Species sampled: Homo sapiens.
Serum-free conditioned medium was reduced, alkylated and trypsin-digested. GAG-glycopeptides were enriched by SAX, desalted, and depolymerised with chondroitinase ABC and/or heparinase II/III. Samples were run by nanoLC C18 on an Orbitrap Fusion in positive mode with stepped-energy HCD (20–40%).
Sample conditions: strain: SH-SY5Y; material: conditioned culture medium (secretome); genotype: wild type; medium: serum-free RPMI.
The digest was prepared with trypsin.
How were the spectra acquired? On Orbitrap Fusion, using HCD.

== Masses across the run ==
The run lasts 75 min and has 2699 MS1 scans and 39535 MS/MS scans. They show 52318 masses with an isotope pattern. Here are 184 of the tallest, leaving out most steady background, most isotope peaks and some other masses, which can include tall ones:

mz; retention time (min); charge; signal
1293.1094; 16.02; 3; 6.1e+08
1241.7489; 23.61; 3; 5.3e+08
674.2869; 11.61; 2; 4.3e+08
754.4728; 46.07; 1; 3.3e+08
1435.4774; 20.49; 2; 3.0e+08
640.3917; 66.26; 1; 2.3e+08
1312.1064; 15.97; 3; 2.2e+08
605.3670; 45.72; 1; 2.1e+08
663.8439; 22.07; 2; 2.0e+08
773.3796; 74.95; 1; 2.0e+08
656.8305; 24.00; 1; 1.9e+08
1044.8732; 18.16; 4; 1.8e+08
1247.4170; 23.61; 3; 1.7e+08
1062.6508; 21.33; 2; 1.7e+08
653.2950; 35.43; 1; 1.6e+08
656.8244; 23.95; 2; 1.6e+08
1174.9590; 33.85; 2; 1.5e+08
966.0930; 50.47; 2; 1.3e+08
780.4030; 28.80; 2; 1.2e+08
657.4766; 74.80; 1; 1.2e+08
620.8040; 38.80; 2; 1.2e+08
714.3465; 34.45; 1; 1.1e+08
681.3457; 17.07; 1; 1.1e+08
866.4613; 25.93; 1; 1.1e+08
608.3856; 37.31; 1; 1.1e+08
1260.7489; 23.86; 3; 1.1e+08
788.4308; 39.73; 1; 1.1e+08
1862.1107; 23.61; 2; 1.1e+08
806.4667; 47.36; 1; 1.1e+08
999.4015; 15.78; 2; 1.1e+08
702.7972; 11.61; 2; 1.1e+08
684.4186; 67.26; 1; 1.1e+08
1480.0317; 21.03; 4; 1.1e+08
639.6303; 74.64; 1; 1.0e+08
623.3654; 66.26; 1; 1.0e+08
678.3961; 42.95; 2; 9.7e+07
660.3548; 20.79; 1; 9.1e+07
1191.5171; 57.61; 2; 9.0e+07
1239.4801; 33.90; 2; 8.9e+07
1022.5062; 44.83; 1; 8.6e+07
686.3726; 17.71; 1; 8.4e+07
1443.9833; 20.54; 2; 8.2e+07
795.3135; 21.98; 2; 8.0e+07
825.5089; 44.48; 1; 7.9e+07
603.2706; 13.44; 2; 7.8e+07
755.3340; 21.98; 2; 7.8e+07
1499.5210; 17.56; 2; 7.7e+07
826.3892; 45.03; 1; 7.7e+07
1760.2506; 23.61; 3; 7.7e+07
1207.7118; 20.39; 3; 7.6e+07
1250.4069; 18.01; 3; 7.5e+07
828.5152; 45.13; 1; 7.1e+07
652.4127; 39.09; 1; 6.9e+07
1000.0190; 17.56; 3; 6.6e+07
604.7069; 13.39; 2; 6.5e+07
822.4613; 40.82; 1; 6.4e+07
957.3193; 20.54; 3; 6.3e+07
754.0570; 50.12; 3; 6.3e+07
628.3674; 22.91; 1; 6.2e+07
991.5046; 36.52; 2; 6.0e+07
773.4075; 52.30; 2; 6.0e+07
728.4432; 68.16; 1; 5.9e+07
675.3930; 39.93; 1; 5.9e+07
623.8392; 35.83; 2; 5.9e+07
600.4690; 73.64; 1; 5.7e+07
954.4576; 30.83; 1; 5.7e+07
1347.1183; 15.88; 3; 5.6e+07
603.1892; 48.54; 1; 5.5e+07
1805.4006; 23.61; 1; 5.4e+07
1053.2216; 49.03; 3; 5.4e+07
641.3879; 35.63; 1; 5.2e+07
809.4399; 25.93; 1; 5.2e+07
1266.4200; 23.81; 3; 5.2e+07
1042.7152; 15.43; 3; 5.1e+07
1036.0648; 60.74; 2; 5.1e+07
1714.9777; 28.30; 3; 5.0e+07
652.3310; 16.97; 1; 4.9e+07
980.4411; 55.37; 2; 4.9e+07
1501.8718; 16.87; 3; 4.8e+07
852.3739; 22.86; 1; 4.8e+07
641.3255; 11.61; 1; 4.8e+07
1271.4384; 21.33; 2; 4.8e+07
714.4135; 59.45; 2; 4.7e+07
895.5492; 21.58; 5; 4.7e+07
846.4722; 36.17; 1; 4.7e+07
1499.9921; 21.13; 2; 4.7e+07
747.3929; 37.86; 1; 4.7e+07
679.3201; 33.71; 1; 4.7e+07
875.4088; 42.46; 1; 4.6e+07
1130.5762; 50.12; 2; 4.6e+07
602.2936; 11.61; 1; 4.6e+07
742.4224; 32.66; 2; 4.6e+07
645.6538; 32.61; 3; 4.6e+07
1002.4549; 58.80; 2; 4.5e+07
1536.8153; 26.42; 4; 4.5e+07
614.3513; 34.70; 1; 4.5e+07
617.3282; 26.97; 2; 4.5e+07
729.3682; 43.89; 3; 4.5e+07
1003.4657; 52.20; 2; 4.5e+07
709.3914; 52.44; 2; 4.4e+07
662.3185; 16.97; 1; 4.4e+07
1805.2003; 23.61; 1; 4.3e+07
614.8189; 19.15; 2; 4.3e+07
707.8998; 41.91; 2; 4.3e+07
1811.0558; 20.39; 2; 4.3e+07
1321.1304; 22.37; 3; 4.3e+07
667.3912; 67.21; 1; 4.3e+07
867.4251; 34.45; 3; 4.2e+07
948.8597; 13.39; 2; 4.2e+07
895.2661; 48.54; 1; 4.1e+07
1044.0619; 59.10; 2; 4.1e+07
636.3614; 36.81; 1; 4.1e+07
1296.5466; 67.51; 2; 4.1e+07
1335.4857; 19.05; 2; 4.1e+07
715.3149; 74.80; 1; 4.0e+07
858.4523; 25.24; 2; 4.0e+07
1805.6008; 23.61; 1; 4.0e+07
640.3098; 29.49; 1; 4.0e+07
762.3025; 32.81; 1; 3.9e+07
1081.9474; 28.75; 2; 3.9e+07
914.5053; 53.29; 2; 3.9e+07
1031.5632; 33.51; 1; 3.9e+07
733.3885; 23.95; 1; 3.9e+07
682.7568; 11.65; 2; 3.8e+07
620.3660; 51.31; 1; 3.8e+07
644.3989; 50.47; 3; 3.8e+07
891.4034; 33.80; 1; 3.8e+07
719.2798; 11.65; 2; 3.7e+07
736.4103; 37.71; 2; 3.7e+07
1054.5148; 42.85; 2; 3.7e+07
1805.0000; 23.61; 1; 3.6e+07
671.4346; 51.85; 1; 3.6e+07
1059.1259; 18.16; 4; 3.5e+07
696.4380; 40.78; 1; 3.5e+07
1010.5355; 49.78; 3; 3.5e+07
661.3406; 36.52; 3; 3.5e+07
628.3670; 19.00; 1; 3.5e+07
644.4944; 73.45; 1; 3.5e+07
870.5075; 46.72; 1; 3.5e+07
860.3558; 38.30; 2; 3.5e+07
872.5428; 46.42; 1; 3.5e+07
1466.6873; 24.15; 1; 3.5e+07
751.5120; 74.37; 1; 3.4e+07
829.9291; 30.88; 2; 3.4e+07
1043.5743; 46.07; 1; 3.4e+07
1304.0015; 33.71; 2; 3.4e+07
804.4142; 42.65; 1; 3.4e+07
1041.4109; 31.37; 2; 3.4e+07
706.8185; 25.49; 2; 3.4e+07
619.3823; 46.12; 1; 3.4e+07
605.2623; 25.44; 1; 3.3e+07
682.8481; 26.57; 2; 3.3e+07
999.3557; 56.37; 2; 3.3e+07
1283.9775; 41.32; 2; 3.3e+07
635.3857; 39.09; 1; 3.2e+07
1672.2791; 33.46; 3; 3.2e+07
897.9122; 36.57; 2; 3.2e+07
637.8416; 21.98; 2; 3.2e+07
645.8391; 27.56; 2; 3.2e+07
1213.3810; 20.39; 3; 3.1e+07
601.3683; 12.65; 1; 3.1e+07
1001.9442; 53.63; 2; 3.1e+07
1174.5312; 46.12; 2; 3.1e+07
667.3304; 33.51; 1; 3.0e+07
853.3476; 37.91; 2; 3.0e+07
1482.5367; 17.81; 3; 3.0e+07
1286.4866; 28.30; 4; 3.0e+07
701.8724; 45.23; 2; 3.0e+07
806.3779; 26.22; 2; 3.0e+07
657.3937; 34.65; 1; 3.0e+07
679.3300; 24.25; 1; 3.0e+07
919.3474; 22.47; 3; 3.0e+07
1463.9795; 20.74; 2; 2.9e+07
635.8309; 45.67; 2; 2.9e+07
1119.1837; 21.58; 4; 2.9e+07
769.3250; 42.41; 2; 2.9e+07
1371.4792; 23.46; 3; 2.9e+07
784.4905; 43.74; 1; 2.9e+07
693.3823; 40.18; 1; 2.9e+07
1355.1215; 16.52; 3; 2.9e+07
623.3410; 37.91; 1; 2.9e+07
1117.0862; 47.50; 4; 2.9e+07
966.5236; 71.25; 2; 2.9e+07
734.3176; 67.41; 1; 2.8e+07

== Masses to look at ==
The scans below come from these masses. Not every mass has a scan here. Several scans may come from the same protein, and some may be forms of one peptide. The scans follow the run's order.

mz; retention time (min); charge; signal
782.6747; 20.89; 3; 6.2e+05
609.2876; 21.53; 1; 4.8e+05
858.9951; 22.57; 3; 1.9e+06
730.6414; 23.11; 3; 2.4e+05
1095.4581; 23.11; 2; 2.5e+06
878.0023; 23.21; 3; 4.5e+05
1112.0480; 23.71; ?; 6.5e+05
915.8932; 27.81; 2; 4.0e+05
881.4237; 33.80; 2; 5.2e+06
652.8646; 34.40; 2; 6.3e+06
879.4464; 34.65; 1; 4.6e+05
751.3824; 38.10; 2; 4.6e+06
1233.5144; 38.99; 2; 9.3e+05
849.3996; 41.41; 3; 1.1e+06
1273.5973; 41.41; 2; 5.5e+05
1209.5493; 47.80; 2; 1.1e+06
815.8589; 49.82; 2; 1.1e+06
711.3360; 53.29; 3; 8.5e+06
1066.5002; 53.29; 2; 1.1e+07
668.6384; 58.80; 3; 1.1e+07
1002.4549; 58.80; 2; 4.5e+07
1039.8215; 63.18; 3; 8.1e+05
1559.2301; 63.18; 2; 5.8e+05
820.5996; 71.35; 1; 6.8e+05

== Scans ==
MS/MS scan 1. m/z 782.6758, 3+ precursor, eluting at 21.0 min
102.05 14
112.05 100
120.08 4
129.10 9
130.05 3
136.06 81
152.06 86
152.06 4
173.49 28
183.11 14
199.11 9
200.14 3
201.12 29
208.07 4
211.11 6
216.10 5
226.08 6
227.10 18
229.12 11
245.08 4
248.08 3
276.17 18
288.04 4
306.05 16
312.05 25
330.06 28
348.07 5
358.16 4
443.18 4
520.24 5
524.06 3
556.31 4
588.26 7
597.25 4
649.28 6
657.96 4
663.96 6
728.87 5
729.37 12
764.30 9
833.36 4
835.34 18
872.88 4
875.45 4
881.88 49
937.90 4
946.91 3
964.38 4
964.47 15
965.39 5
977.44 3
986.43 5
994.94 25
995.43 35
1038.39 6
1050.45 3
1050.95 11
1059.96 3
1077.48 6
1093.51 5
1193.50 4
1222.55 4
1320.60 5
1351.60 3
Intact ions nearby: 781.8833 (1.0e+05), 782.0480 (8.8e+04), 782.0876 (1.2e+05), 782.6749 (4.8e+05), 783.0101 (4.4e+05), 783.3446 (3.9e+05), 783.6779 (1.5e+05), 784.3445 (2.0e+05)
Marked peaks:
- 102.05: a1
- 201.12: a2
- 211.11: b2-H2O
- 229.12: b2
- 276.17: y2
- 358.16: b3
- 443.18: internal PTED
- 520.24: y4
- 649.28: y5
- 764.30: y6
- 833.36: y14^2
- 835.34: y7
- 872.88: y15-H2O^2
- 881.88: y15^2
- 937.90: y16-NH3^2
- 964.38: y8
- 965.39: y8 M+1
- 994.94: y17^2
- 995.43: y17^2 M+1
- 1050.45: y18-H2O^2
- 1050.95: y18-NH3^2
- 1077.48: y9
- 1320.60: y11
Top candidate: EVEPEPTEDKDLEADEEDTR
Certainty: 0.99
Protein: Eukaryotic translation initiation factor 2 subunit 2 (EIF2S2, P20042)

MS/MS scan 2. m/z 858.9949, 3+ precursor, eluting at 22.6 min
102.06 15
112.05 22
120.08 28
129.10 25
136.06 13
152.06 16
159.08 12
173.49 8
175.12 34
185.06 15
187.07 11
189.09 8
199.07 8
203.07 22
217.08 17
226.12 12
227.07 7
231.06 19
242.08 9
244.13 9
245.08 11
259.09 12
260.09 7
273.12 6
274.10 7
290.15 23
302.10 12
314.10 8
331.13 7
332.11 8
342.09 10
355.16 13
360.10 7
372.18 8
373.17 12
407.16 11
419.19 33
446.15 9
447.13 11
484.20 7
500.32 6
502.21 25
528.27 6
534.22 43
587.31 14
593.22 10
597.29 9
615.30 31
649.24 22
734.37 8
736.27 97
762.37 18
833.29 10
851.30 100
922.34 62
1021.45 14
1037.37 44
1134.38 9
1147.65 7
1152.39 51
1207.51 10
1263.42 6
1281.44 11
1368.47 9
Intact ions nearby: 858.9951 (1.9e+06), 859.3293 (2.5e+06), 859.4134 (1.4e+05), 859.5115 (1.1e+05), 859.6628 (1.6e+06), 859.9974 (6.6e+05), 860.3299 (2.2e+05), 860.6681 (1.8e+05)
Marked peaks:
- 102.06: imm(E)
- 120.08: imm(F)
- 159.08: internal DA-CO
- 175.12: y1
- 185.06: internal SD-H2O
- 187.07: internal DA
- 189.09: internal SE-CO
- 199.07: internal SE-H2O
- 203.07: internal SD
- 217.08: internal SE
- 226.12: b2-H2O
- 227.07: internal ED-H2O
- 231.06: internal DD
- 242.08: internal GSD-H2O
- 244.13: b2
- 245.08: internal ED
- 259.09: internal EE
- 260.09: internal GSD
- 273.12: y2-NH3
- 274.10: internal SDA
- 290.15: y2
- 302.10: internal DAD
- 314.10: internal DSE-H2O
- 331.13: internal GSDA
- 332.11: internal DSE
- 342.09: internal EDD-H2O
- 355.16: b3-H2O
- 360.10: internal EDD
- 372.18: internal EEI
- 373.17: b3
- 407.16: internal FGSD
- 419.19: y3
- 447.13: internal DSED
- 484.20: b4-H2O
- 502.21: b4
- 534.22: y4
- 587.31: a5
- 597.29: b5-H2O
- 615.30: b5
- 649.24: y5
- 734.37: a6
- 736.27: y6
- 762.37: b6
- 833.29: y7-H2O
- 851.30: y7
- 922.34: y8
- 1021.45: b9
- 1037.37: y9
- 1134.38: y10-H2O
- 1152.39: y10
- 1207.51: b11
- 1263.42: y11-H2O
- 1281.44: y11
- 1368.47: y12
Top candidate: DKEEIFGSDADSEDDADSDDEDR
Certainty: 0.99
Protein: RNA polymerase II-associated factor 1 homolog (PAF1, Q8N7H5)

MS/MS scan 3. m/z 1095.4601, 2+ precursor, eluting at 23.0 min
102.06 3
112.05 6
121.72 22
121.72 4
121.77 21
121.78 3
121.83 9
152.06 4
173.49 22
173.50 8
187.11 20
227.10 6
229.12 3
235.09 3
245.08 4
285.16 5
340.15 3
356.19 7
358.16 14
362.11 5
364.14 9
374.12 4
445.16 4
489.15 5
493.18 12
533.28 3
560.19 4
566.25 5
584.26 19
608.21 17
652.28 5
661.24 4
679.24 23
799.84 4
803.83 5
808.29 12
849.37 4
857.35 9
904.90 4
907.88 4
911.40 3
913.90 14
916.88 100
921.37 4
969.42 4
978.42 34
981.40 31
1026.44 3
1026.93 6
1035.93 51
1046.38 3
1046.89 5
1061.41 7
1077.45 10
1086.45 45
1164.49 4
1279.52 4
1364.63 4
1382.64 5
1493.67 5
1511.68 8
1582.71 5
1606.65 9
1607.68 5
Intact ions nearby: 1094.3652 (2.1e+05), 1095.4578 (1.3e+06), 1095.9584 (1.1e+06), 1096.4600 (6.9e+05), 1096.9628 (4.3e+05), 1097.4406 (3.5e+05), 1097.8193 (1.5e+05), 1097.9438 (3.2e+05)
Compared with scan 1, this peptide measures about 156.10 Da lighter. Shared peaks include that scan's b2 and b3. Moved by the same mass: that scan's y4 to 364.14 (y3 here), y5 to 493.18 (y4 here), y6 to 608.21 (y5 here), y7 to 679.24 (y6 here), y8 to 808.29 (y7 here).
Marked peaks:
- 102.06: a1
- 227.10: internal EP
- 229.12: b2
- 235.09: y2
- 245.08: internal ED
- 340.15: b3-H2O
- 358.16: b3
- 364.14: y3
- 374.12: internal DEE
- 445.16: internal EADE
- 489.15: internal DEED
- 493.18: y4
- 566.25: b5-H2O
- 584.26: b5
- 608.21: y5
- 661.24: y6-H2O
- 679.24: y6
- 803.83: y14^2
- 808.29: y7
- 849.37: b15^2
- 904.90: b16-H2O^2
- 907.88: y16-H2O^2
- 911.40: b8
- 913.90: b16^2
- 916.88: y16^2
- 921.37: y8
- 969.42: b17-H2O^2
- 978.42: b17^2
- 981.40: y17^2
- 1026.93: b18-H2O^2
- 1035.93: b18^2
- 1086.45: parent-H2O^2
- 1164.49: y10
- 1279.52: y11
- 1364.63: b12-H2O
- 1382.64: b12
- 1493.67: b13-H2O
- 1511.68: b13
- 1582.71: b14
- 1606.65: y14
Top candidate: EVEPEPTEDKDLEADEEDT
Certainty: 0.99
Protein: Eukaryotic translation initiation factor 2 subunit 2 (EIF2S2, P20042)

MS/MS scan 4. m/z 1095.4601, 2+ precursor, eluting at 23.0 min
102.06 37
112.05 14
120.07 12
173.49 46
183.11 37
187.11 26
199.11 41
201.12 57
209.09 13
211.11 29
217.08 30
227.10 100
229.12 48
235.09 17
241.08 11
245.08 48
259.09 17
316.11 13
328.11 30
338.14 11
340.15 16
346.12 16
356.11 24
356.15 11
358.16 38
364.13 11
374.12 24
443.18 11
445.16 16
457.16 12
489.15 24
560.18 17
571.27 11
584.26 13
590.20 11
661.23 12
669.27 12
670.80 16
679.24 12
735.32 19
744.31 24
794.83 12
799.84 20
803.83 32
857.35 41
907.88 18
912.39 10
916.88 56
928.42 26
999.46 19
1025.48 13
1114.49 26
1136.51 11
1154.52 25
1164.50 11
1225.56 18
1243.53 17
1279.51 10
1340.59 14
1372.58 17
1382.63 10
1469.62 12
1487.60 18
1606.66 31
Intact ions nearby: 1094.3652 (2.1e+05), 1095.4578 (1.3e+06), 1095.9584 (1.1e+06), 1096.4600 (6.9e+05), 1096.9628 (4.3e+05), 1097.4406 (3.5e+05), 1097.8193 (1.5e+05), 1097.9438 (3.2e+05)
The same precursor as scan 3 and at about the same time. Shared peaks include that scan's y2, y3, y6, y10, y11, y14, y14^2 and y16^2.
Marked peaks:
- 102.06: a1
- 120.07: y1
- 201.12: a2
- 211.11: b2-H2O
- 217.08: y2-H2O
- 229.12: b2
- 235.09: y2
- 316.11: internal EAD
- 338.14: internal EPE-H2O
- 340.15: b3-H2O
- 346.12: y3-H2O
- 356.11: internal DEE-H2O
- 356.15: internal EPE
- 358.16: b3
- 364.13: y3
- 374.12: internal DEE
- 443.18: internal PTED
- 445.16: internal EADE
- 489.15: internal DEED
- 571.27: internal PTEDK
- 584.26: b5
- 661.23: y6-H2O
- 669.27: internal PEPTED
- 679.24: y6
- 794.83: y14-H2O^2
- 803.83: y14^2
- 907.88: y16-H2O^2
- 916.88: y16^2
- 1136.51: b10-H2O
- 1154.52: b10
- 1164.50: y10
- 1279.51: y11
- 1382.63: b12
- 1606.66: y14
Top candidate: EVEPEPTEDKDLEADEEDT
Certainty: 0.99
Protein: Eukaryotic translation initiation factor 2 subunit 2 (EIF2S2, P20042)

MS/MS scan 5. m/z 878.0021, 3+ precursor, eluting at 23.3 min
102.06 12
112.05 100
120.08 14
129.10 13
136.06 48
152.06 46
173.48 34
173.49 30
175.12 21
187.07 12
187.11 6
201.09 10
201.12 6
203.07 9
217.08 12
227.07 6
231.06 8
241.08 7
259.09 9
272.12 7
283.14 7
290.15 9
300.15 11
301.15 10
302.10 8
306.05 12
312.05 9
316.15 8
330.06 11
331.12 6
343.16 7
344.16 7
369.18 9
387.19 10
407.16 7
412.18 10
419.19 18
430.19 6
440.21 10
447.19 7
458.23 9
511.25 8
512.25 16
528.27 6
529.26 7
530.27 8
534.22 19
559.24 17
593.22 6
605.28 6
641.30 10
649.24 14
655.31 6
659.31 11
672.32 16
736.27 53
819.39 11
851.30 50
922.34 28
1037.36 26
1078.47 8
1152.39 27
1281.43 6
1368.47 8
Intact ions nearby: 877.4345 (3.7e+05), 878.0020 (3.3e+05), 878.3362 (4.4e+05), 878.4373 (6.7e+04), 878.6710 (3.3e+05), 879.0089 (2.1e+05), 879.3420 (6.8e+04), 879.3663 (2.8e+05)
Against scan 2, the neutral mass is about 57.02 Da heavier. Shared peaks include that scan's y5, y6, y7, y8, y9, y10, y11 and y12. Shifted by that mass: scan 2's b2 to 301.15, b3 to 430.19, b4 to 559.24, b5 to 672.32, b6 to 819.39.
Marked peaks:
- 102.06: imm(E)
- 120.08: imm(F)
- 175.12: y1
- 283.14: b2-H2O
- 290.15: y2
- 301.15: b2
- 302.10: internal DAD
- 331.12: internal GSDA
- 369.18: internal KEE-H2O
- 387.19: internal KEE
- 407.16: internal FGSD
- 412.18: b3-H2O
- 419.19: y3
- 430.19: b3
- 534.22: y4
- 559.24: b4
- 649.24: y5
- 672.32: b5
- 736.27: y6
- 819.39: b6
- 851.30: y7
- 922.34: y8
- 1037.36: y9
- 1078.47: b9
- 1152.39: y10
- 1281.43: y11
- 1368.47: y12
Top candidate: [Carbamidomethyl]-DKEEIFGSDADSEDDADSDDEDR
Certainty: 0.60
Close rivals: DK[Carbamidomethyl]EEIFGSDADSEDDADSDDEDR - 0.10
The peaks do not settle the modification site.
Protein: RNA polymerase II-associated factor 1 homolog (PAF1, Q8N7H5), if the peptide is right

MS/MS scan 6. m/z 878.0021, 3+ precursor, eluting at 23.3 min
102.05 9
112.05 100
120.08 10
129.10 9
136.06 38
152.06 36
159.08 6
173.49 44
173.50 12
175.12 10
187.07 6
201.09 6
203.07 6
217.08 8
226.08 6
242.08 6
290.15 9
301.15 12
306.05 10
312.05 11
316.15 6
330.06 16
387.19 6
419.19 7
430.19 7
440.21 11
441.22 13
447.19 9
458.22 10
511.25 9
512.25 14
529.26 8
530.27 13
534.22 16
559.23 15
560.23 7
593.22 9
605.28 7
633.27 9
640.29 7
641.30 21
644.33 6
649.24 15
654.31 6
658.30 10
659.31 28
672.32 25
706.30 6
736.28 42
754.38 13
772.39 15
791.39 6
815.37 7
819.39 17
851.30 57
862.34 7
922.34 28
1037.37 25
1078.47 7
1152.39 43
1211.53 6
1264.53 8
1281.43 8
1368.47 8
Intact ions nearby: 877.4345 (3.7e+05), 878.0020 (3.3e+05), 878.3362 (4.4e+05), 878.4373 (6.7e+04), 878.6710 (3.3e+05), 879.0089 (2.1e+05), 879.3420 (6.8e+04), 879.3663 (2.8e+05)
Relative to scan 2, this peptide measures about 57.02 Da heavier. Shared peaks include that scan's y5, y6, y7, y8, y9, y10, y11 and y12. Shifted by that mass: scan 2's b2 to 301.15, b3 to 430.19, b4 to 559.23, b5 to 672.32, b6 to 819.39.
Marked peaks:
- 102.05: imm(E)
- 120.08: imm(F)
- 175.12: y1
- 290.15: y2
- 301.15: b2
- 387.19: internal KEE
- 419.19: y3
- 430.19: b3
- 534.22: y4
- 559.23: b4
- 644.33: a5
- 649.24: y5
- 654.31: b5-H2O
- 672.32: b5
- 736.28: y6
- 791.39: a6
- 819.39: b6
- 851.30: y7
- 922.34: y8
- 1037.37: y9
- 1078.47: b9
- 1152.39: y10
- 1264.53: b11
- 1281.43: y11
- 1368.47: y12
Top candidate: [Carbamidomethyl]-DKEEIFGSDADSEDDADSDDEDR
Certainty: 0.60
Close rivals: DK[Carbamidomethyl]EEIFGSDADSEDDADSDDEDR - 0.15
The peaks do not settle the modification site.
Protein: RNA polymerase II-associated factor 1 homolog (PAF1, Q8N7H5), if the peptide is right

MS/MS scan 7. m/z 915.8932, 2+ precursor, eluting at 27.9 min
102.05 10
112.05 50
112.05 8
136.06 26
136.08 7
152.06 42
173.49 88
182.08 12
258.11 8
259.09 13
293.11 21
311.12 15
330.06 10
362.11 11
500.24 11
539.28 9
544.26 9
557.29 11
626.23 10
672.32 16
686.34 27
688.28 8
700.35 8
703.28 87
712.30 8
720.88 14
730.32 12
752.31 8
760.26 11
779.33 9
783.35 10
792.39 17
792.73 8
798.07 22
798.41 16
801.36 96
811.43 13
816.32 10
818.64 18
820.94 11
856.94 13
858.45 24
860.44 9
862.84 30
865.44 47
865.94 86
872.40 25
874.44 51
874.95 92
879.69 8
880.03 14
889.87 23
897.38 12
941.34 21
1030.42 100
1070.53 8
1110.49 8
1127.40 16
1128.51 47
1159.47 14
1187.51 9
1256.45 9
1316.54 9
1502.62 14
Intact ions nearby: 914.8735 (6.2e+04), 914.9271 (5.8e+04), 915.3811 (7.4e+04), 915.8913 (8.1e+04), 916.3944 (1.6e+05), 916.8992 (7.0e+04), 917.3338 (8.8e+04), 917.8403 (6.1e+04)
Marked peaks:
- 102.05: imm(E)
- 544.26: b5
- 672.32: b6
- 703.28: y6
- 783.35: b7-H2O
- 801.36: b7
- 1030.42: y9
- 1110.49: b10-H2O
- 1128.51: b10
- 1159.47: y10
Top candidate: IESDVQEPTEPEDDLD
Certainty: 0.90
Protein: Eukaryotic translation initiation factor 2 subunit 2 (EIF2S2, P20042)

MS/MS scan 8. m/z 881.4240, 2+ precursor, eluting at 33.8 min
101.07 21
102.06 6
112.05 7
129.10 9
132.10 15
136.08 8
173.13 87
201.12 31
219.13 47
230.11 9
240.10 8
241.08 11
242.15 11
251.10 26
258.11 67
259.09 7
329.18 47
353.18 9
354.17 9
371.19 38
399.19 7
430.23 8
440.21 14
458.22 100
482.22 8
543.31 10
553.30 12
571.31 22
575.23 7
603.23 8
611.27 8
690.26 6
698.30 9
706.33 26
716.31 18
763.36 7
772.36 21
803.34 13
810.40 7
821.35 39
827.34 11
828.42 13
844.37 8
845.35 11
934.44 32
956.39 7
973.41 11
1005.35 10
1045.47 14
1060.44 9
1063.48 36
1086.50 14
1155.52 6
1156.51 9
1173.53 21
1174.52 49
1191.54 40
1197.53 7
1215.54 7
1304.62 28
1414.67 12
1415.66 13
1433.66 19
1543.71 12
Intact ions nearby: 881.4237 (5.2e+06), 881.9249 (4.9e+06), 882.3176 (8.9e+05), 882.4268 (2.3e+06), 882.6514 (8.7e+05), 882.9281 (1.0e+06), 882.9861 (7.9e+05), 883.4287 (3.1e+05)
Marked peaks:
- 101.07: imm(Q)
- 102.06: imm(E)
- 132.10: y1
- 173.13: a2
- 201.12: b2
- 219.13: y2
- 230.11: internal QE-CO
- 240.10: internal QE-H2O
- 242.15: internal IQ
- 258.11: internal QE
- 329.18: b3
- 353.18: internal IQE-H2O
- 371.19: internal IQE
- 430.23: a4
- 440.21: b4-H2O
- 458.22: b4
- 543.31: a5
- 553.30: b5-H2O
- 571.31: b5
- 706.33: y6
- 763.36: b13-H2O^2
- 772.36: b13^2
- 803.34: y7-H2O
- 810.40: b7-H2O
- 821.35: y7
- 828.42: b7
- 934.44: y8
- 1045.47: y9-H2O
- 1063.48: y9
- 1173.53: y10-H2O
- 1174.52: y10-NH3
- 1191.54: y10
- 1304.62: y11
- 1414.67: b12
- 1415.66: y12-H2O
- 1433.66: y12
- 1543.71: b13
Top candidate: SIQEIQELDKDDESL
Certainty: 0.99
Protein: Rho GDP-dissociation inhibitor 1 (ARHGDIA, P52565)

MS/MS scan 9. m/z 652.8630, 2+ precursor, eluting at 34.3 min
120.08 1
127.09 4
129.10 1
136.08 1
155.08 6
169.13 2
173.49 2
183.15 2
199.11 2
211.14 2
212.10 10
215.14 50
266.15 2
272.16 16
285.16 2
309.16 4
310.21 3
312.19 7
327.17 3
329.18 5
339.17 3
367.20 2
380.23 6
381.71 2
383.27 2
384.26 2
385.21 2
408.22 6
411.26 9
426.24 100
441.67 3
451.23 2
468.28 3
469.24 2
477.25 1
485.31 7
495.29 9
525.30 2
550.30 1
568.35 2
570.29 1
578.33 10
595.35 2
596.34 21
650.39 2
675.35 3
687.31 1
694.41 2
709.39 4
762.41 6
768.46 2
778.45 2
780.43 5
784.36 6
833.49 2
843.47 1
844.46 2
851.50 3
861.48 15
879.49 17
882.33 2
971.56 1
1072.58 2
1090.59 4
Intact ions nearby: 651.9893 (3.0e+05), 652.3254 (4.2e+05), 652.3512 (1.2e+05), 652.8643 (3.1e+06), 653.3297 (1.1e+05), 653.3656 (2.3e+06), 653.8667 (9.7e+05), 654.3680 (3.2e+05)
Marked peaks: nothing assigned
Top candidate: none found

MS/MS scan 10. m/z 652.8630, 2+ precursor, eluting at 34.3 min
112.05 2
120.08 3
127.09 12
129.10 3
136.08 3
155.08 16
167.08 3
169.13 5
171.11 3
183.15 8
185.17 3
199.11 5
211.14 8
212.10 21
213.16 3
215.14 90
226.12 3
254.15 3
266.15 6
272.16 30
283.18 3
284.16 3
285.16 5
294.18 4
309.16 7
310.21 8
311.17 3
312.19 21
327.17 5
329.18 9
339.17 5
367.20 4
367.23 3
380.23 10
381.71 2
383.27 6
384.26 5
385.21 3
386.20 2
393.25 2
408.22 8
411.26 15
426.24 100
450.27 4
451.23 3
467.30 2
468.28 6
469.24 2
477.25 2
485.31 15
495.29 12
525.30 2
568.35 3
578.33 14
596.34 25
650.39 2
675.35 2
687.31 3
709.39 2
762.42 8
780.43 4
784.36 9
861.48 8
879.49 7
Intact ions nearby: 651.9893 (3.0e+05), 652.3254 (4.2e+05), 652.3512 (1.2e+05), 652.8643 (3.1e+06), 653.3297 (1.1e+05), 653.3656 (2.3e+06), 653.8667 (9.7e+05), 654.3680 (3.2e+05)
Marked peaks: nothing assigned
Top candidate: unknown

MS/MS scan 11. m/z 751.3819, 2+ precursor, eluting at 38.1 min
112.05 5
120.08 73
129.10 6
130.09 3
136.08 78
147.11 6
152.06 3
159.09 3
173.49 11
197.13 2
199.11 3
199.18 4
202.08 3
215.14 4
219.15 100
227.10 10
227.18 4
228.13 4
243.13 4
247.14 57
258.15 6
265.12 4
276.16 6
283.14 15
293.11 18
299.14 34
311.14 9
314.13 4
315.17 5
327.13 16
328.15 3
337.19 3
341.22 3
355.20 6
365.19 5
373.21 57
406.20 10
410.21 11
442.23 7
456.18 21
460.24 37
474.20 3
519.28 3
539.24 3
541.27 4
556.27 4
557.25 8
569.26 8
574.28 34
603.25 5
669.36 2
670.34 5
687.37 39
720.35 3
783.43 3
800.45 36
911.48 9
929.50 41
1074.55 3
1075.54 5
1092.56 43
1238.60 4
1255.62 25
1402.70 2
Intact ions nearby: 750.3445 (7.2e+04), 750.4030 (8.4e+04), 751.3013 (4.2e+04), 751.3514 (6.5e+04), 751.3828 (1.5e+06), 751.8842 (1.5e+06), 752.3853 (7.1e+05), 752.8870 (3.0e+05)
Marked peaks:
- 120.08: imm(F)
- 129.10: y1-H2O
- 130.09: y1-NH3
- 136.08: imm(Y)
- 147.11: y1
- 199.11: internal PE-CO
- 199.18: internal IL-CO
- 202.08: internal NS
- 215.14: internal EI-CO
- 219.15: a2
- 227.10: internal PE
- 227.18: internal IL
- 228.13: internal LN
- 243.13: internal EI
- 247.14: b2
- 258.15: y2-H2O
- 265.12: internal YE-CO
- 276.16: y2
- 283.14: internal FY-CO
- 293.11: internal YE
- 299.14: internal YY-CO
- 311.14: internal FY
- 314.13: internal SPE
- 315.17: internal LNS
- 327.13: internal YY
- 341.22: internal ILN
- 355.20: y3-H2O
- 373.21: y3
- 406.20: internal YEI
- 410.21: b3
- 442.23: y4-H2O
- 456.18: internal YYE
- 460.24: y4
- 474.20: internal FYY
- 519.28: internal YEIL
- 556.27: y5-H2O
- 557.25: y5-NH3
- 569.26: internal YYEI
- 574.28: y5
- 603.25: internal FYYE
- 669.36: y6-H2O
- 670.34: y6-NH3
- 687.37: y6
- 783.43: y7-NH3
- 800.45: y7
- 911.48: y8-H2O
- 929.50: y8
- 1074.55: y9-H2O
- 1075.54: y9-NH3
- 1092.56: y9
- 1238.60: y10-NH3
- 1255.62: y10
- 1402.70: y11
Top candidate: VFYYEILNSPEK
Certainty: 0.99
Protein: 14-3-3 protein zeta/delta (YWHAZ, P63104) (or a close relative)

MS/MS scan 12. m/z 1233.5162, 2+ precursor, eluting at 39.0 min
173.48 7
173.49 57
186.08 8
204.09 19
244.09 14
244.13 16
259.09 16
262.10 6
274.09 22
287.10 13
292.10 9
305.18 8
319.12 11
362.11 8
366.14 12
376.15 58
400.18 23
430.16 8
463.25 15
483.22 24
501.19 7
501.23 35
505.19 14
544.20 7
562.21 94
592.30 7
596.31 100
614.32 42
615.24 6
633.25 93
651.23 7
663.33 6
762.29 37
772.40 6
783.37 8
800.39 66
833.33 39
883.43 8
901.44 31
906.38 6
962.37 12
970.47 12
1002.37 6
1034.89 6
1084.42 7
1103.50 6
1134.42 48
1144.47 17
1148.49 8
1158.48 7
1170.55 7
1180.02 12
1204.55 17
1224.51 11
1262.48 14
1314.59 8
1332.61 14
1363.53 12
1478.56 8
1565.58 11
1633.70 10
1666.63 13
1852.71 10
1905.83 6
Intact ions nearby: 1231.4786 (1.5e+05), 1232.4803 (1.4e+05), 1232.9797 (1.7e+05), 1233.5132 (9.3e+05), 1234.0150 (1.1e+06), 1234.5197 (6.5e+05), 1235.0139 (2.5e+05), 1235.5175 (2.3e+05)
Marked peaks:
- 244.09: y2-H2O
- 262.10: y2
- 287.10: b2
- 319.12: y3
- 376.15: y4
- 400.18: b3
- 430.16: internal QGDE
- 483.22: b4-H2O
- 501.23: b4
- 505.19: y5
- 544.20: y6-H2O
- 562.21: y6
- 596.31: b5-H2O
- 614.32: b5
- 615.24: y7-H2O
- 633.25: y7
- 762.29: y8
- 772.40: a6
- 783.37: b6-NH3
- 800.39: b6
- 833.33: y9
- 883.43: b7-H2O
- 901.44: b7
- 962.37: y10
- 970.47: b8-H2O
- 1103.50: b9
- 1134.42: y12
- 1204.55: b10
- 1224.51: parent-H2O^2
- 1262.48: y13
- 1314.59: b11-H2O
- 1332.61: b11
- 1363.53: y14
- 1478.56: y15
- 1565.58: y16
- 1633.70: b14
- 1666.63: y17
- 1852.71: y18
Top candidate: D[Carbamidomethyl]NLTLWTSDTQGDEAEAGEGGEN
Certainty: 0.45
Protein: 14-3-3 protein zeta/delta (YWHAZ, P63104), if the peptide is right

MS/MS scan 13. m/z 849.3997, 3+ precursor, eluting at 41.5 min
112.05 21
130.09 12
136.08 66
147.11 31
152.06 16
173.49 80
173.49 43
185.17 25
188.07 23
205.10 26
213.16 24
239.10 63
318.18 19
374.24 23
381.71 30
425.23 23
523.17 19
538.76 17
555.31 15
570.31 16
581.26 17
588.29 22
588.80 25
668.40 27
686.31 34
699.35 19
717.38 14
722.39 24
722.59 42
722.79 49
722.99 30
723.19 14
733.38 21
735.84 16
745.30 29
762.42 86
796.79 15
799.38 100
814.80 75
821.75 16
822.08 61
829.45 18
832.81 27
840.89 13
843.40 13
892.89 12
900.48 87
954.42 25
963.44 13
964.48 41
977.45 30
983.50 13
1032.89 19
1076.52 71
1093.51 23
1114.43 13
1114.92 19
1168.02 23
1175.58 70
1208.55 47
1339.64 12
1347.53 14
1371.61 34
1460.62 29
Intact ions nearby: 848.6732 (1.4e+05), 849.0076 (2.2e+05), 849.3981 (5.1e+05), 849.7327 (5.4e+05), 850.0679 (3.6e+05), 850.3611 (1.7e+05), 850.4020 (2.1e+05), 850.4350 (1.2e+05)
Marked peaks:
- 130.09: y1-NH3
- 136.08: imm(Y)
- 147.11: y1
- 185.17: a2
- 213.16: b2
- 374.24: y3
- 381.71: y6^2
- 425.23: y7^2
- 523.17: internal YDED
- 686.31: y11^2
- 733.38: b6
- 735.84: y12^2
- 762.42: y6
- 840.89: y14-H2O^2
- 843.40: parent-H2O^3
- 964.48: y8
- 977.45: b8
- 1076.52: b9
- 1093.51: y9
- 1175.58: b10
- 1208.55: y10
- 1371.61: y11
Top candidate: LVEYDIDEVVYDEDSPYQNIK
Certainty: 0.99
Protein: Spermine synthase (SMS, P52788)

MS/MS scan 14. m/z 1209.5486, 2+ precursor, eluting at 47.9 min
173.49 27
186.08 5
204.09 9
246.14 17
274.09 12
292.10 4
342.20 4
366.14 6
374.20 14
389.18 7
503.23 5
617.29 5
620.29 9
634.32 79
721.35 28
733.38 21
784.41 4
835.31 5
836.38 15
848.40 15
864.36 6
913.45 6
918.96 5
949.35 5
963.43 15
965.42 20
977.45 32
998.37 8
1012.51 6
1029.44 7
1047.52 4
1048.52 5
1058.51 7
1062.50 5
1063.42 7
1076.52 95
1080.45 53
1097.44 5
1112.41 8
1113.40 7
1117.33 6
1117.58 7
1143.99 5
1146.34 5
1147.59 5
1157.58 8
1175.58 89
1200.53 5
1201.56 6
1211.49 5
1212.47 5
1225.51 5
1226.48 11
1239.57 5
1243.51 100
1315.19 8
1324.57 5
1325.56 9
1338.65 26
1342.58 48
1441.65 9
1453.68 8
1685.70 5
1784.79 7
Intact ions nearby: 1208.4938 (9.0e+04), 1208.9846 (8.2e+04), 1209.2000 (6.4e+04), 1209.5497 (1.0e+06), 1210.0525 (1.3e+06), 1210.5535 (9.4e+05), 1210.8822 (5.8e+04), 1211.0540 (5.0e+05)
Against scan 13, the neutral mass is about 128.09 Da lighter. Shared peaks include scan 13's b6, b8, b9 and b10. Moved by the same mass: scan 13's y3 to 246.14 (y2 here), y6 to 634.32 (y5 here), y8 to 836.38 (y7 here), y9 to 965.42 (y8 here), y10 to 1080.45 (y9 here).
Marked peaks:
- 246.14: y2
- 342.20: b3
- 374.20: y3
- 389.18: internal PYQ
- 503.23: internal PYQN
- 617.29: y5-NH3
- 620.29: b5
- 634.32: y5
- 721.35: y6
- 733.38: b6
- 836.38: y7
- 848.40: b7
- 965.42: y8
- 977.45: b8
- 1048.52: a9
- 1058.51: b9-H2O
- 1063.42: y9-NH3
- 1076.52: b9
- 1080.45: y9
- 1147.59: a10
- 1157.58: b10-H2O
- 1175.58: b10
- 1225.51: y10-H2O
- 1226.48: y10-NH3
- 1243.51: y10
- 1324.57: y11-H2O
- 1325.56: y11-NH3
- 1338.65: b11
- 1342.58: y11
- 1441.65: y12
- 1453.68: b12
- 1784.79: b15
Top candidate: LVEYDIDEVVYDEDSPYQNI
Certainty: 0.99
Protein: Spermine synthase (SMS, P52788)

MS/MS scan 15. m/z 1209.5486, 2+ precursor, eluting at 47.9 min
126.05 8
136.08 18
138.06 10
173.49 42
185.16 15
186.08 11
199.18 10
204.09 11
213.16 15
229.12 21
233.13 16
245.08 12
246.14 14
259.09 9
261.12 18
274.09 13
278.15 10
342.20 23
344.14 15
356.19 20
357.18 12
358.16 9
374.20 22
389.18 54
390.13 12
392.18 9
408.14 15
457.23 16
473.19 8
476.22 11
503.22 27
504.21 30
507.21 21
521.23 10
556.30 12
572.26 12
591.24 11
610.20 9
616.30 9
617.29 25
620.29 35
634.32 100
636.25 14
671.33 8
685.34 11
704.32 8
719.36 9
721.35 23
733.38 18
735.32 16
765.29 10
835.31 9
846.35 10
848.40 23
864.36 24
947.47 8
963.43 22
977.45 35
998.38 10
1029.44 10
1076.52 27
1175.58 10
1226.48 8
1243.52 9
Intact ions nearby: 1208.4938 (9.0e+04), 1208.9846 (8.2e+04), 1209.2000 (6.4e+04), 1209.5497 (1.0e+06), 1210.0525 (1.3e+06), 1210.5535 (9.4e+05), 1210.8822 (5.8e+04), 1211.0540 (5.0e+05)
Same precursor as scan 14 and at about the same time. The peaks in common include scan 14's b8, b9, b10, y2, y3, y5, y6 and y10.
Marked peaks:
- 136.08: imm(Y)
- 185.16: a2
- 213.16: b2
- 229.12: y2-NH3
- 233.13: internal PY-CO
- 245.08: internal DE
- 246.14: y2
- 261.12: internal PY
- 342.20: b3
- 344.14: internal DID
- 356.19: y3-H2O
- 357.18: y3-NH3
- 358.16: internal IDE
- 374.20: y3
- 389.18: internal PYQ
- 390.13: internal EYD-H2O
- 392.18: internal VEY
- 408.14: internal EYD
- 457.23: internal IDEV
- 473.19: internal DIDE
- 476.22: internal SPYQ
- 503.22: internal PYQN
- 507.21: internal VEYD
- 521.23: internal EYDI
- 617.29: y5-NH3
- 620.29: b5
- 634.32: y5
- 704.32: y6-NH3
- 721.35: y6
- 733.38: b6
- 848.40: b7
- 977.45: b8
- 1076.52: b9
- 1175.58: b10
- 1226.48: y10-NH3
- 1243.52: y10
Top candidate: LVEYDIDEVVYDEDSPYQNI
Certainty: 0.99
Protein: Spermine synthase (SMS, P52788)

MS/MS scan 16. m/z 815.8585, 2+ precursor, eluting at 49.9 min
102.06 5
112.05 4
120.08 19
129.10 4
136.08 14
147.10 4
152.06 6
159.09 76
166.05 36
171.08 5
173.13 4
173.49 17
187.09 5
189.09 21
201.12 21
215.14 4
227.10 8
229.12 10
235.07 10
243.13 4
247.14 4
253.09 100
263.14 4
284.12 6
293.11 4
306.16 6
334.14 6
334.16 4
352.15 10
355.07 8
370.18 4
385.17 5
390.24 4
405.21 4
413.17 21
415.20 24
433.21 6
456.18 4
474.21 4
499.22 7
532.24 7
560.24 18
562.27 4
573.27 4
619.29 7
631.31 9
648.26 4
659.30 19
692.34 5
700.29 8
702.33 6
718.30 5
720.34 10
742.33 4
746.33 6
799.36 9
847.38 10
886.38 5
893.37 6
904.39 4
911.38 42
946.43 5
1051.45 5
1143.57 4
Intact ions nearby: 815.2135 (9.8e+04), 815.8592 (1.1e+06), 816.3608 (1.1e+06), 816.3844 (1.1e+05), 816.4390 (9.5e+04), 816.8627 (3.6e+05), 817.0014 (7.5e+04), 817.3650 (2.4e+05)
Marked peaks:
- 102.06: imm(E)
- 120.08: imm(F)
- 159.09: imm(W)
- 166.05: y1
- 189.09: y2-CH4SO
- 201.12: a2
- 227.10: internal PE
- 229.12: b2
- 235.07: y2-H2O
- 247.14: internal FV
- 253.09: y2
- 284.12: internal PEG
- 306.16: internal WF-CO
- 334.14: y3-H2O
- 334.16: internal WF
- 352.15: y3
- 385.17: internal GTPE
- 413.17: internal PEGE
- 415.20: b3
- 433.21: internal GEFV
- 499.22: y4
- 560.24: internal PEGEF
- 562.27: b4
- 619.29: b5
- 659.30: internal PEGEFV
- 692.34: a6
- 702.33: b6-H2O
- 720.34: b6
- 893.37: y8-H2O
- 911.38: y8
- 946.43: b8
Top candidate: DIWFGTPEGEFVSM[Oxidation]
Certainty: 0.99
Protein: Malate dehydrogenase, cytoplasmic (MDH1, P40925)

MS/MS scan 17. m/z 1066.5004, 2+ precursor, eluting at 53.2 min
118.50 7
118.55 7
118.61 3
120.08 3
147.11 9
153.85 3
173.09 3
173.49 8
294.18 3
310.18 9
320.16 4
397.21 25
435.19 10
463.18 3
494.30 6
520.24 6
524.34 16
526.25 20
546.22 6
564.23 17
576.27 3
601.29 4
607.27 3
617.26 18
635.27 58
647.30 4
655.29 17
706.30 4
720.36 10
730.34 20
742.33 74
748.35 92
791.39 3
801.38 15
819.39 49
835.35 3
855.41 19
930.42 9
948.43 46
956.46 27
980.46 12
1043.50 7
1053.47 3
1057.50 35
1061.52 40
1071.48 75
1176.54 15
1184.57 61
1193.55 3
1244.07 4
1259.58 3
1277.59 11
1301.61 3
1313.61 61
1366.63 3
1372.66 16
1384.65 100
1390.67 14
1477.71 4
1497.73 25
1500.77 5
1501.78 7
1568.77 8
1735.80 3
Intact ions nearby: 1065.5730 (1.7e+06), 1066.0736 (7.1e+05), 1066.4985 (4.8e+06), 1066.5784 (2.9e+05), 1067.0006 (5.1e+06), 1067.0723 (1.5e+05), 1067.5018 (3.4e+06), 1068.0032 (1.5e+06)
Marked peaks:
- 120.08: imm(F)
- 147.11: y1
- 173.09: b2
- 310.18: y2
- 320.16: b3
- 397.21: y3
- 435.19: b4
- 463.18: internal AFDE
- 526.25: y4
- 546.22: b5-H2O
- 564.23: b5
- 607.27: a6
- 617.26: b6-H2O
- 635.27: b6
- 655.29: y5
- 720.36: a7
- 730.34: b7-H2O
- 742.33: y6
- 748.35: b7
- 791.39: a8
- 801.38: b8-H2O
- 819.39: b8
- 855.41: y7
- 930.42: b9-H2O
- 948.43: b9
- 956.46: y8
- 980.46: y17^2
- 1043.50: b10-H2O
- 1053.47: y9-H2O
- 1057.50: parent-H2O^2
- 1061.52: b10
- 1071.48: y9
- 1176.54: b11
- 1184.57: y10
- 1259.58: b12-H2O
- 1277.59: b12
- 1313.61: y11
- 1366.63: y12-H2O
- 1372.66: b13-H2O
- 1384.65: y12
- 1390.67: b13
- 1477.71: b14
- 1497.73: y13
- 1568.77: y14
- 1735.80: b16
Top candidate: TAFDEAIAELDTLSEESYK
Certainty: 0.99
Protein: 14-3-3 protein zeta/delta (YWHAZ, P63104)

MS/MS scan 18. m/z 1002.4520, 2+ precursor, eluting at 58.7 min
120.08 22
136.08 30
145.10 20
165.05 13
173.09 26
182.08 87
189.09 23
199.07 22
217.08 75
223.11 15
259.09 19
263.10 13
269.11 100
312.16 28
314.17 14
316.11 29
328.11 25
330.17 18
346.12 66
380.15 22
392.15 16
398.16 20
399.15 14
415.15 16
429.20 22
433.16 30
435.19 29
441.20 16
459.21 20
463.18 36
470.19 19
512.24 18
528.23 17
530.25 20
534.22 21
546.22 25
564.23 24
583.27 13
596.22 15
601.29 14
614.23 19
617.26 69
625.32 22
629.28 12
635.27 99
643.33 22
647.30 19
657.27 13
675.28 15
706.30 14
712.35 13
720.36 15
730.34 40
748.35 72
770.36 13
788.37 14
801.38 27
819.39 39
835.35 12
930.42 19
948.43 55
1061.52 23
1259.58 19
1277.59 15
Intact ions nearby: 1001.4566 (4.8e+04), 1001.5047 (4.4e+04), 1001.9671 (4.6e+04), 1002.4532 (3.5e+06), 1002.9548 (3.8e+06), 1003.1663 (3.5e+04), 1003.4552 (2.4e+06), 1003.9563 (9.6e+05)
Against scan 17, the neutral mass is about 128.10 Da lighter. Recurring here: that scan's b4, b5, b6, b7, b8, b9, b10 and b12. Shifted by that mass: scan 17's y2 to 182.08 (y1 here), y3 to 269.11 (y2 here), y4 to 398.16 (y3 here), y6 to 614.23 (y5 here).
Marked peaks:
- 120.08: imm(F)
- 136.08: imm(Y)
- 145.10: a2
- 173.09: b2
- 182.08: y1
- 189.09: internal DT-CO
- 199.07: internal DT-H2O
- 217.08: internal DT
- 259.09: internal EE
- 263.10: internal FD
- 269.11: y2
- 312.16: internal LDT-H2O
- 314.17: internal EAI
- 316.11: internal DEA
- 328.11: internal SEE-H2O
- 330.17: internal LDT
- 346.12: internal SEE
- 380.15: y3-H2O
- 392.15: internal FDE
- 398.16: y3
- 429.20: internal DEAI
- 433.16: internal SEES
- 435.19: b4
- 459.21: internal ELDT
- 463.18: internal AFDE
- 546.22: b5-H2O
- 564.23: b5
- 596.22: y5-H2O
- 614.23: y5
- 617.26: b6-H2O
- 635.27: b6
- 720.36: a7
- 730.34: b7-H2O
- 748.35: b7
- 801.38: b8-H2O
- 819.39: b8
- 930.42: b9-H2O
- 948.43: b9
- 1061.52: b10
- 1259.58: b12-H2O
- 1277.59: b12
Top candidate: TAFDEAIAELDTLSEESY
Certainty: 0.99
Protein: 14-3-3 protein zeta/delta (YWHAZ, P63104)

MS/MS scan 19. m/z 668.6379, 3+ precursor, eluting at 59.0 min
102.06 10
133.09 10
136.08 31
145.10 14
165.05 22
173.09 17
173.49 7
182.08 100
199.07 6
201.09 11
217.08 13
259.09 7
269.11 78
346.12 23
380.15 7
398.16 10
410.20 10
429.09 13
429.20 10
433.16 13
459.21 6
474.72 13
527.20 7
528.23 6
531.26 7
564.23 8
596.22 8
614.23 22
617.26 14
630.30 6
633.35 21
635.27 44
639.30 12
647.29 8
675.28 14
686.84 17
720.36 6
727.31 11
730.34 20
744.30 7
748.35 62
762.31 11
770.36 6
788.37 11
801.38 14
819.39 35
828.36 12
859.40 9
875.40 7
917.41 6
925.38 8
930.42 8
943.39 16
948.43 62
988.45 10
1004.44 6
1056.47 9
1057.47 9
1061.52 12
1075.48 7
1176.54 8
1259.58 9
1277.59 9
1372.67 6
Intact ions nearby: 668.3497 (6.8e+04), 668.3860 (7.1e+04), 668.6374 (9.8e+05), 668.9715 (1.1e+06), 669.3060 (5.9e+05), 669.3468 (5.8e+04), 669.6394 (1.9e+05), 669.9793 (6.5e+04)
Same neutral mass as scan 18, at another charge and at about the same time. Recurring here: scan 18's b8, b9, b10, b12, y1, y2, y3 and y5.
Marked peaks:
- 102.06: imm(E)
- 136.08: imm(Y)
- 145.10: a2
- 173.09: b2
- 182.08: y1
- 199.07: internal DT-H2O
- 201.09: internal EA
- 217.08: internal DT
- 259.09: internal EE
- 269.11: y2
- 346.12: internal SEE
- 380.15: y3-H2O
- 398.16: y3
- 429.20: internal DEAI
- 433.16: internal SEES
- 459.21: internal ELDT
- 527.20: y4
- 564.23: b5
- 596.22: y5-H2O
- 614.23: y5
- 617.26: b6-H2O
- 635.27: b6
- 720.36: a7
- 727.31: y6
- 730.34: b7-H2O
- 748.35: b7
- 801.38: b8-H2O
- 819.39: b8
- 828.36: y7
- 925.38: y8-H2O
- 930.42: b9-H2O
- 943.39: y8
- 948.43: b9
- 1056.47: y9
- 1057.47: y9 M+1
- 1061.52: b10
- 1176.54: b11
- 1259.58: b12-H2O
- 1277.59: b12
- 1372.67: b13-H2O
Top candidate: TAFDEAIAELDTLSEESY
Certainty: 0.99
Protein: 14-3-3 protein zeta/delta (YWHAZ, P63104)

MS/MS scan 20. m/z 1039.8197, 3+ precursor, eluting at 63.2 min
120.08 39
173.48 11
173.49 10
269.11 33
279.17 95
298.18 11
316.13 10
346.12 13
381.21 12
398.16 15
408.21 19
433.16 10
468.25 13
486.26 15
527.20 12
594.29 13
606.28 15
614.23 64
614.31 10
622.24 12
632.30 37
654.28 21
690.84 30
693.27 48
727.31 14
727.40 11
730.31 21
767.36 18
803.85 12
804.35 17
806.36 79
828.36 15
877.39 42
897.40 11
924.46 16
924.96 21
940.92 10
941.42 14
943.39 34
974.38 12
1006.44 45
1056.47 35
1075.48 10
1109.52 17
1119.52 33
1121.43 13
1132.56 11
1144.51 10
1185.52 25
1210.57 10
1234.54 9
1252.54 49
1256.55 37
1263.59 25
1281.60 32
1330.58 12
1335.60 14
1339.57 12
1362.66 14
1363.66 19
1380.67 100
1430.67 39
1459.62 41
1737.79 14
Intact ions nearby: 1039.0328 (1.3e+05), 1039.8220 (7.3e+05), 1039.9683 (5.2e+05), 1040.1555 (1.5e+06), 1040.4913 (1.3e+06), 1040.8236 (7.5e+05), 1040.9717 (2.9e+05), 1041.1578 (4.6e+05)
Marked peaks:
- 120.08: imm(F)
- 279.17: y2
- 298.18: internal PIS
- 408.21: y3
- 433.16: internal EDST
- 486.26: internal PISTS
- 594.29: y4
- 654.28: b5
- 767.36: b6
- 897.40: y7
- 1109.52: b9
- 1210.57: b10
- 1234.54: y10-H2O
- 1252.54: y10
- 1263.59: b11-H2O
- 1281.60: b11
- 1339.57: y11
- 1362.66: b12-H2O
- 1363.66: b12-H2O M+1
- 1380.67: b12
- 1737.79: y15
Top candidate: EFDYVINDLTAVPISTSPEEDSTWEFL
Certainty: 0.90
Protein: Spermine synthase (SMS, P52788)

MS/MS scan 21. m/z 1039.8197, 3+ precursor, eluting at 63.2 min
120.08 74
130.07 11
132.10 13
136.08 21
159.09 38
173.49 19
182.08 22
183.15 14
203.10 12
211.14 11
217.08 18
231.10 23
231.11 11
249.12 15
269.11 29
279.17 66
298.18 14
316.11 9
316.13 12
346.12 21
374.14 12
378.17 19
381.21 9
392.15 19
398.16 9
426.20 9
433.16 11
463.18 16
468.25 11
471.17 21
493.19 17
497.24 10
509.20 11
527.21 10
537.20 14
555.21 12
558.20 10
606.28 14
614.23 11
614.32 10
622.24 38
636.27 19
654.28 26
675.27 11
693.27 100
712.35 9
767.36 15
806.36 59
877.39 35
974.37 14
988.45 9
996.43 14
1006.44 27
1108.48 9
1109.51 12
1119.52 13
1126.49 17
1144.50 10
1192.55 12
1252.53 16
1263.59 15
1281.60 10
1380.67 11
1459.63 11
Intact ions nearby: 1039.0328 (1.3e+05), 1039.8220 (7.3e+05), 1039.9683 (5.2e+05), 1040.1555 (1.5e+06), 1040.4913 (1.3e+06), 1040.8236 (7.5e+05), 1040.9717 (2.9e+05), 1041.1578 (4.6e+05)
Same precursor as scan 20 and at about the same time. Recurring here: that scan's b5, b6, b9, b11, b12, y2 and y10.
Marked peaks:
- 120.08: imm(F)
- 132.10: y1
- 136.08: imm(Y)
- 159.09: imm(W)
- 249.12: a2
- 279.17: y2
- 298.18: internal PIS
- 374.14: b3-H2O
- 378.17: internal DYV
- 392.15: b3
- 433.16: internal EDST
- 471.17: internal PEED
- 527.21: a4
- 537.20: b4-H2O
- 555.21: b4
- 558.20: internal PEEDS
- 636.27: b5-H2O
- 654.28: b5
- 767.36: b6
- 996.43: b8
- 1109.51: b9
- 1192.55: b10-H2O
- 1252.53: y10
- 1263.59: b11-H2O
- 1281.60: b11
- 1380.67: b12
Top candidate: EFDYVINDLTAVPISTSPEEDSTWEFL
Certainty: 0.90
Protein: Spermine synthase (SMS, P52788)

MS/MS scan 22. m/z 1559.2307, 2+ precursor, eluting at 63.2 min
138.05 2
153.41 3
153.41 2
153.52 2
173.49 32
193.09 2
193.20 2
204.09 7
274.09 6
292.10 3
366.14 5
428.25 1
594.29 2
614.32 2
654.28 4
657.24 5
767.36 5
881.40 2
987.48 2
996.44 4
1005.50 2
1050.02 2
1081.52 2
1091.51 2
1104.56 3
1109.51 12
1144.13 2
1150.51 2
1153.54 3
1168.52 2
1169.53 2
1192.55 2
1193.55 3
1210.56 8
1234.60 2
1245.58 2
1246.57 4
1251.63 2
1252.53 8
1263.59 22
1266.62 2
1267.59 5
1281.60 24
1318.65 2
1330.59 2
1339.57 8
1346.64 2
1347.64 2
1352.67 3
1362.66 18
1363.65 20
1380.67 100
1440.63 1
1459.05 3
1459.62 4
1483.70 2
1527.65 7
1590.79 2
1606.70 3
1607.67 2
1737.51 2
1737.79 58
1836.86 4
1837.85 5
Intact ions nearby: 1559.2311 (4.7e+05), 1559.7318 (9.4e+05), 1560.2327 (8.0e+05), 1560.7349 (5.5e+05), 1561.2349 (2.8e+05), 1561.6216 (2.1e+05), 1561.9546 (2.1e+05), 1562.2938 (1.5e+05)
Same neutral mass as scan 20, in a different charge state and at about the same time. Shared peaks include scan 20's b9, b10, b11, b12, y4, y10, y11 and y15.
Marked peaks:
- 594.29: y4
- 654.28: b5
- 767.36: b6
- 881.40: b7
- 996.44: b8
- 1081.52: a9
- 1091.51: b9-H2O
- 1109.51: b9
- 1192.55: b10-H2O
- 1210.56: b10
- 1252.53: y10
- 1263.59: b11-H2O
- 1281.60: b11
- 1339.57: y11
- 1352.67: a12
- 1362.66: b12-H2O
- 1363.65: b12-NH3
- 1380.67: b12
- 1440.63: y12
- 1527.65: y13
- 1590.79: b14
- 1737.79: y15
- 1836.86: y16
- 1837.85: y16 M+1
Top candidate: EFDYVINDLTAVPISTSPEEDSTWEFL
Certainty: 0.99
Protein: Spermine synthase (SMS, P52788)

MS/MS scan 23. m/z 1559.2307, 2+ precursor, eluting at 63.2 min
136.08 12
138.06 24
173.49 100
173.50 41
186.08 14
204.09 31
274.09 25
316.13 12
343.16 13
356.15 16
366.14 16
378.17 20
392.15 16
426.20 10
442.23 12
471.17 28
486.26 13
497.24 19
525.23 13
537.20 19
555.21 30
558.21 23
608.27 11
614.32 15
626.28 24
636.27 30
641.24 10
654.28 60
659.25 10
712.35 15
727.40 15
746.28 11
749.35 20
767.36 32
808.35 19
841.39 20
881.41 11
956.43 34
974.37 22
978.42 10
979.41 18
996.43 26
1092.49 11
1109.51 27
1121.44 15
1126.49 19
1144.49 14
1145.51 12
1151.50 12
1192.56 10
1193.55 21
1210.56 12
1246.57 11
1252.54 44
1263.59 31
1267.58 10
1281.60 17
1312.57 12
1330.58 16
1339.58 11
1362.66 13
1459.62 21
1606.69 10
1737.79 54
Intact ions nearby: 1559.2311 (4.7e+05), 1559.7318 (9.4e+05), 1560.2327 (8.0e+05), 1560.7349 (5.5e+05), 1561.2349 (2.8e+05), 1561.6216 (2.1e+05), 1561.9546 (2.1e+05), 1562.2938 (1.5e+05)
The same precursor as scan 22 and at about the same time. The peaks in common include scan 22's b7, b8, b9, b10, b11, y10, y11 and y15.
Marked peaks:
- 136.08: imm(Y)
- 316.13: internal WE
- 343.16: internal IND
- 356.15: internal PEE
- 378.17: internal DYV
- 392.15: b3
- 442.23: internal VIND
- 471.17: internal PEED
- 486.26: internal PISTS
- 525.23: internal FDYV
- 537.20: b4-H2O
- 555.21: b4
- 558.21: internal PEEDS
- 626.28: a5
- 636.27: b5-H2O
- 654.28: b5
- 659.25: internal PEEDST
- 749.35: b6-H2O
- 767.36: b6
- 881.41: b7
- 978.42: b8-H2O
- 979.41: b8-NH3
- 996.43: b8
- 1092.49: b9-NH3
- 1109.51: b9
- 1192.56: b10-H2O
- 1193.55: b10-NH3
- 1210.56: b10
- 1252.54: y10
- 1263.59: b11-H2O
- 1281.60: b11
- 1339.58: y11
- 1362.66: b12-H2O
- 1737.79: y15
Top candidate: EFDYVINDLTAVPISTSPEEDSTWEFL
Certainty: 0.90
Protein: Spermine synthase (SMS, P52788)

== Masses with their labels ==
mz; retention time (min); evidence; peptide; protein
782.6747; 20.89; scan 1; EVEPEPTEDKDLEADEEDTR; EIF2S2
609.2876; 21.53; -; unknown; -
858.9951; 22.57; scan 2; DKEEIFGSDADSEDDADSDDEDR; PAF1
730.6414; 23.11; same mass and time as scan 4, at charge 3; EVEPEPTEDKDLEADEEDT; EIF2S2
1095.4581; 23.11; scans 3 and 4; EVEPEPTEDKDLEADEEDT; EIF2S2
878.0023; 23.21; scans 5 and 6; [Carbamidomethyl]-DKEEIFGSDADSEDDADSDDEDR (uncertain); PAF1, if the peptide is right
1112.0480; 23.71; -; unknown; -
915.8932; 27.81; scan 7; IESDVQEPTEPEDDLD; EIF2S2
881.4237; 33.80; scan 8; SIQEIQELDKDDESL; ARHGDIA
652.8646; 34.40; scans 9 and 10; unknown; -
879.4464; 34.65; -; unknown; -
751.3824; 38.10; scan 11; VFYYEILNSPEK; YWHAZ (or a close relative)
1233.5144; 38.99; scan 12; D[Carbamidomethyl]NLTLWTSDTQGDEAEAGEGGEN (only a guess); YWHAZ, if the peptide is right
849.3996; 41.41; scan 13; LVEYDIDEVVYDEDSPYQNIK; SMS
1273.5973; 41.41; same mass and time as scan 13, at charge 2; LVEYDIDEVVYDEDSPYQNIK; SMS
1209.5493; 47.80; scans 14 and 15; LVEYDIDEVVYDEDSPYQNI; SMS
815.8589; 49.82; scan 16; DIWFGTPEGEFVSM[Oxidation]; MDH1
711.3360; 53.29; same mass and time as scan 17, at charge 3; TAFDEAIAELDTLSEESYK; YWHAZ
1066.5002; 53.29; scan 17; TAFDEAIAELDTLSEESYK; YWHAZ
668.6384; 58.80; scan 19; TAFDEAIAELDTLSEESY; YWHAZ
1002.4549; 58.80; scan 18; TAFDEAIAELDTLSEESY; YWHAZ
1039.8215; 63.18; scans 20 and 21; EFDYVINDLTAVPISTSPEEDSTWEFL; SMS
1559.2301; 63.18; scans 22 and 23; EFDYVINDLTAVPISTSPEEDSTWEFL; SMS
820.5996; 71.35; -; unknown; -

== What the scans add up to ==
- Scans 1, 3, 4 and 7: 3 peptides of Eukaryotic translation initiation factor 2 subunit 2 (EIF2S2, P20042). These scans cover residues 43-62 and 103-118 of its 333 residues.
- Scans 11, 17, 18 and 19: 3 peptides of 14-3-3 protein zeta/delta (YWHAZ, P63104). These scans cover residues 176-187 and 194-212 of its 245 residues. 1 of the peptides could also come from a close relative. Scan 12 may belong here too.
- Scans 13, 14, 15, 20, 21, 22 and 23: 3 peptides of Spermine synthase (SMS, P52788). These scans cover residues 131-151 and 269-295 of its 366 residues.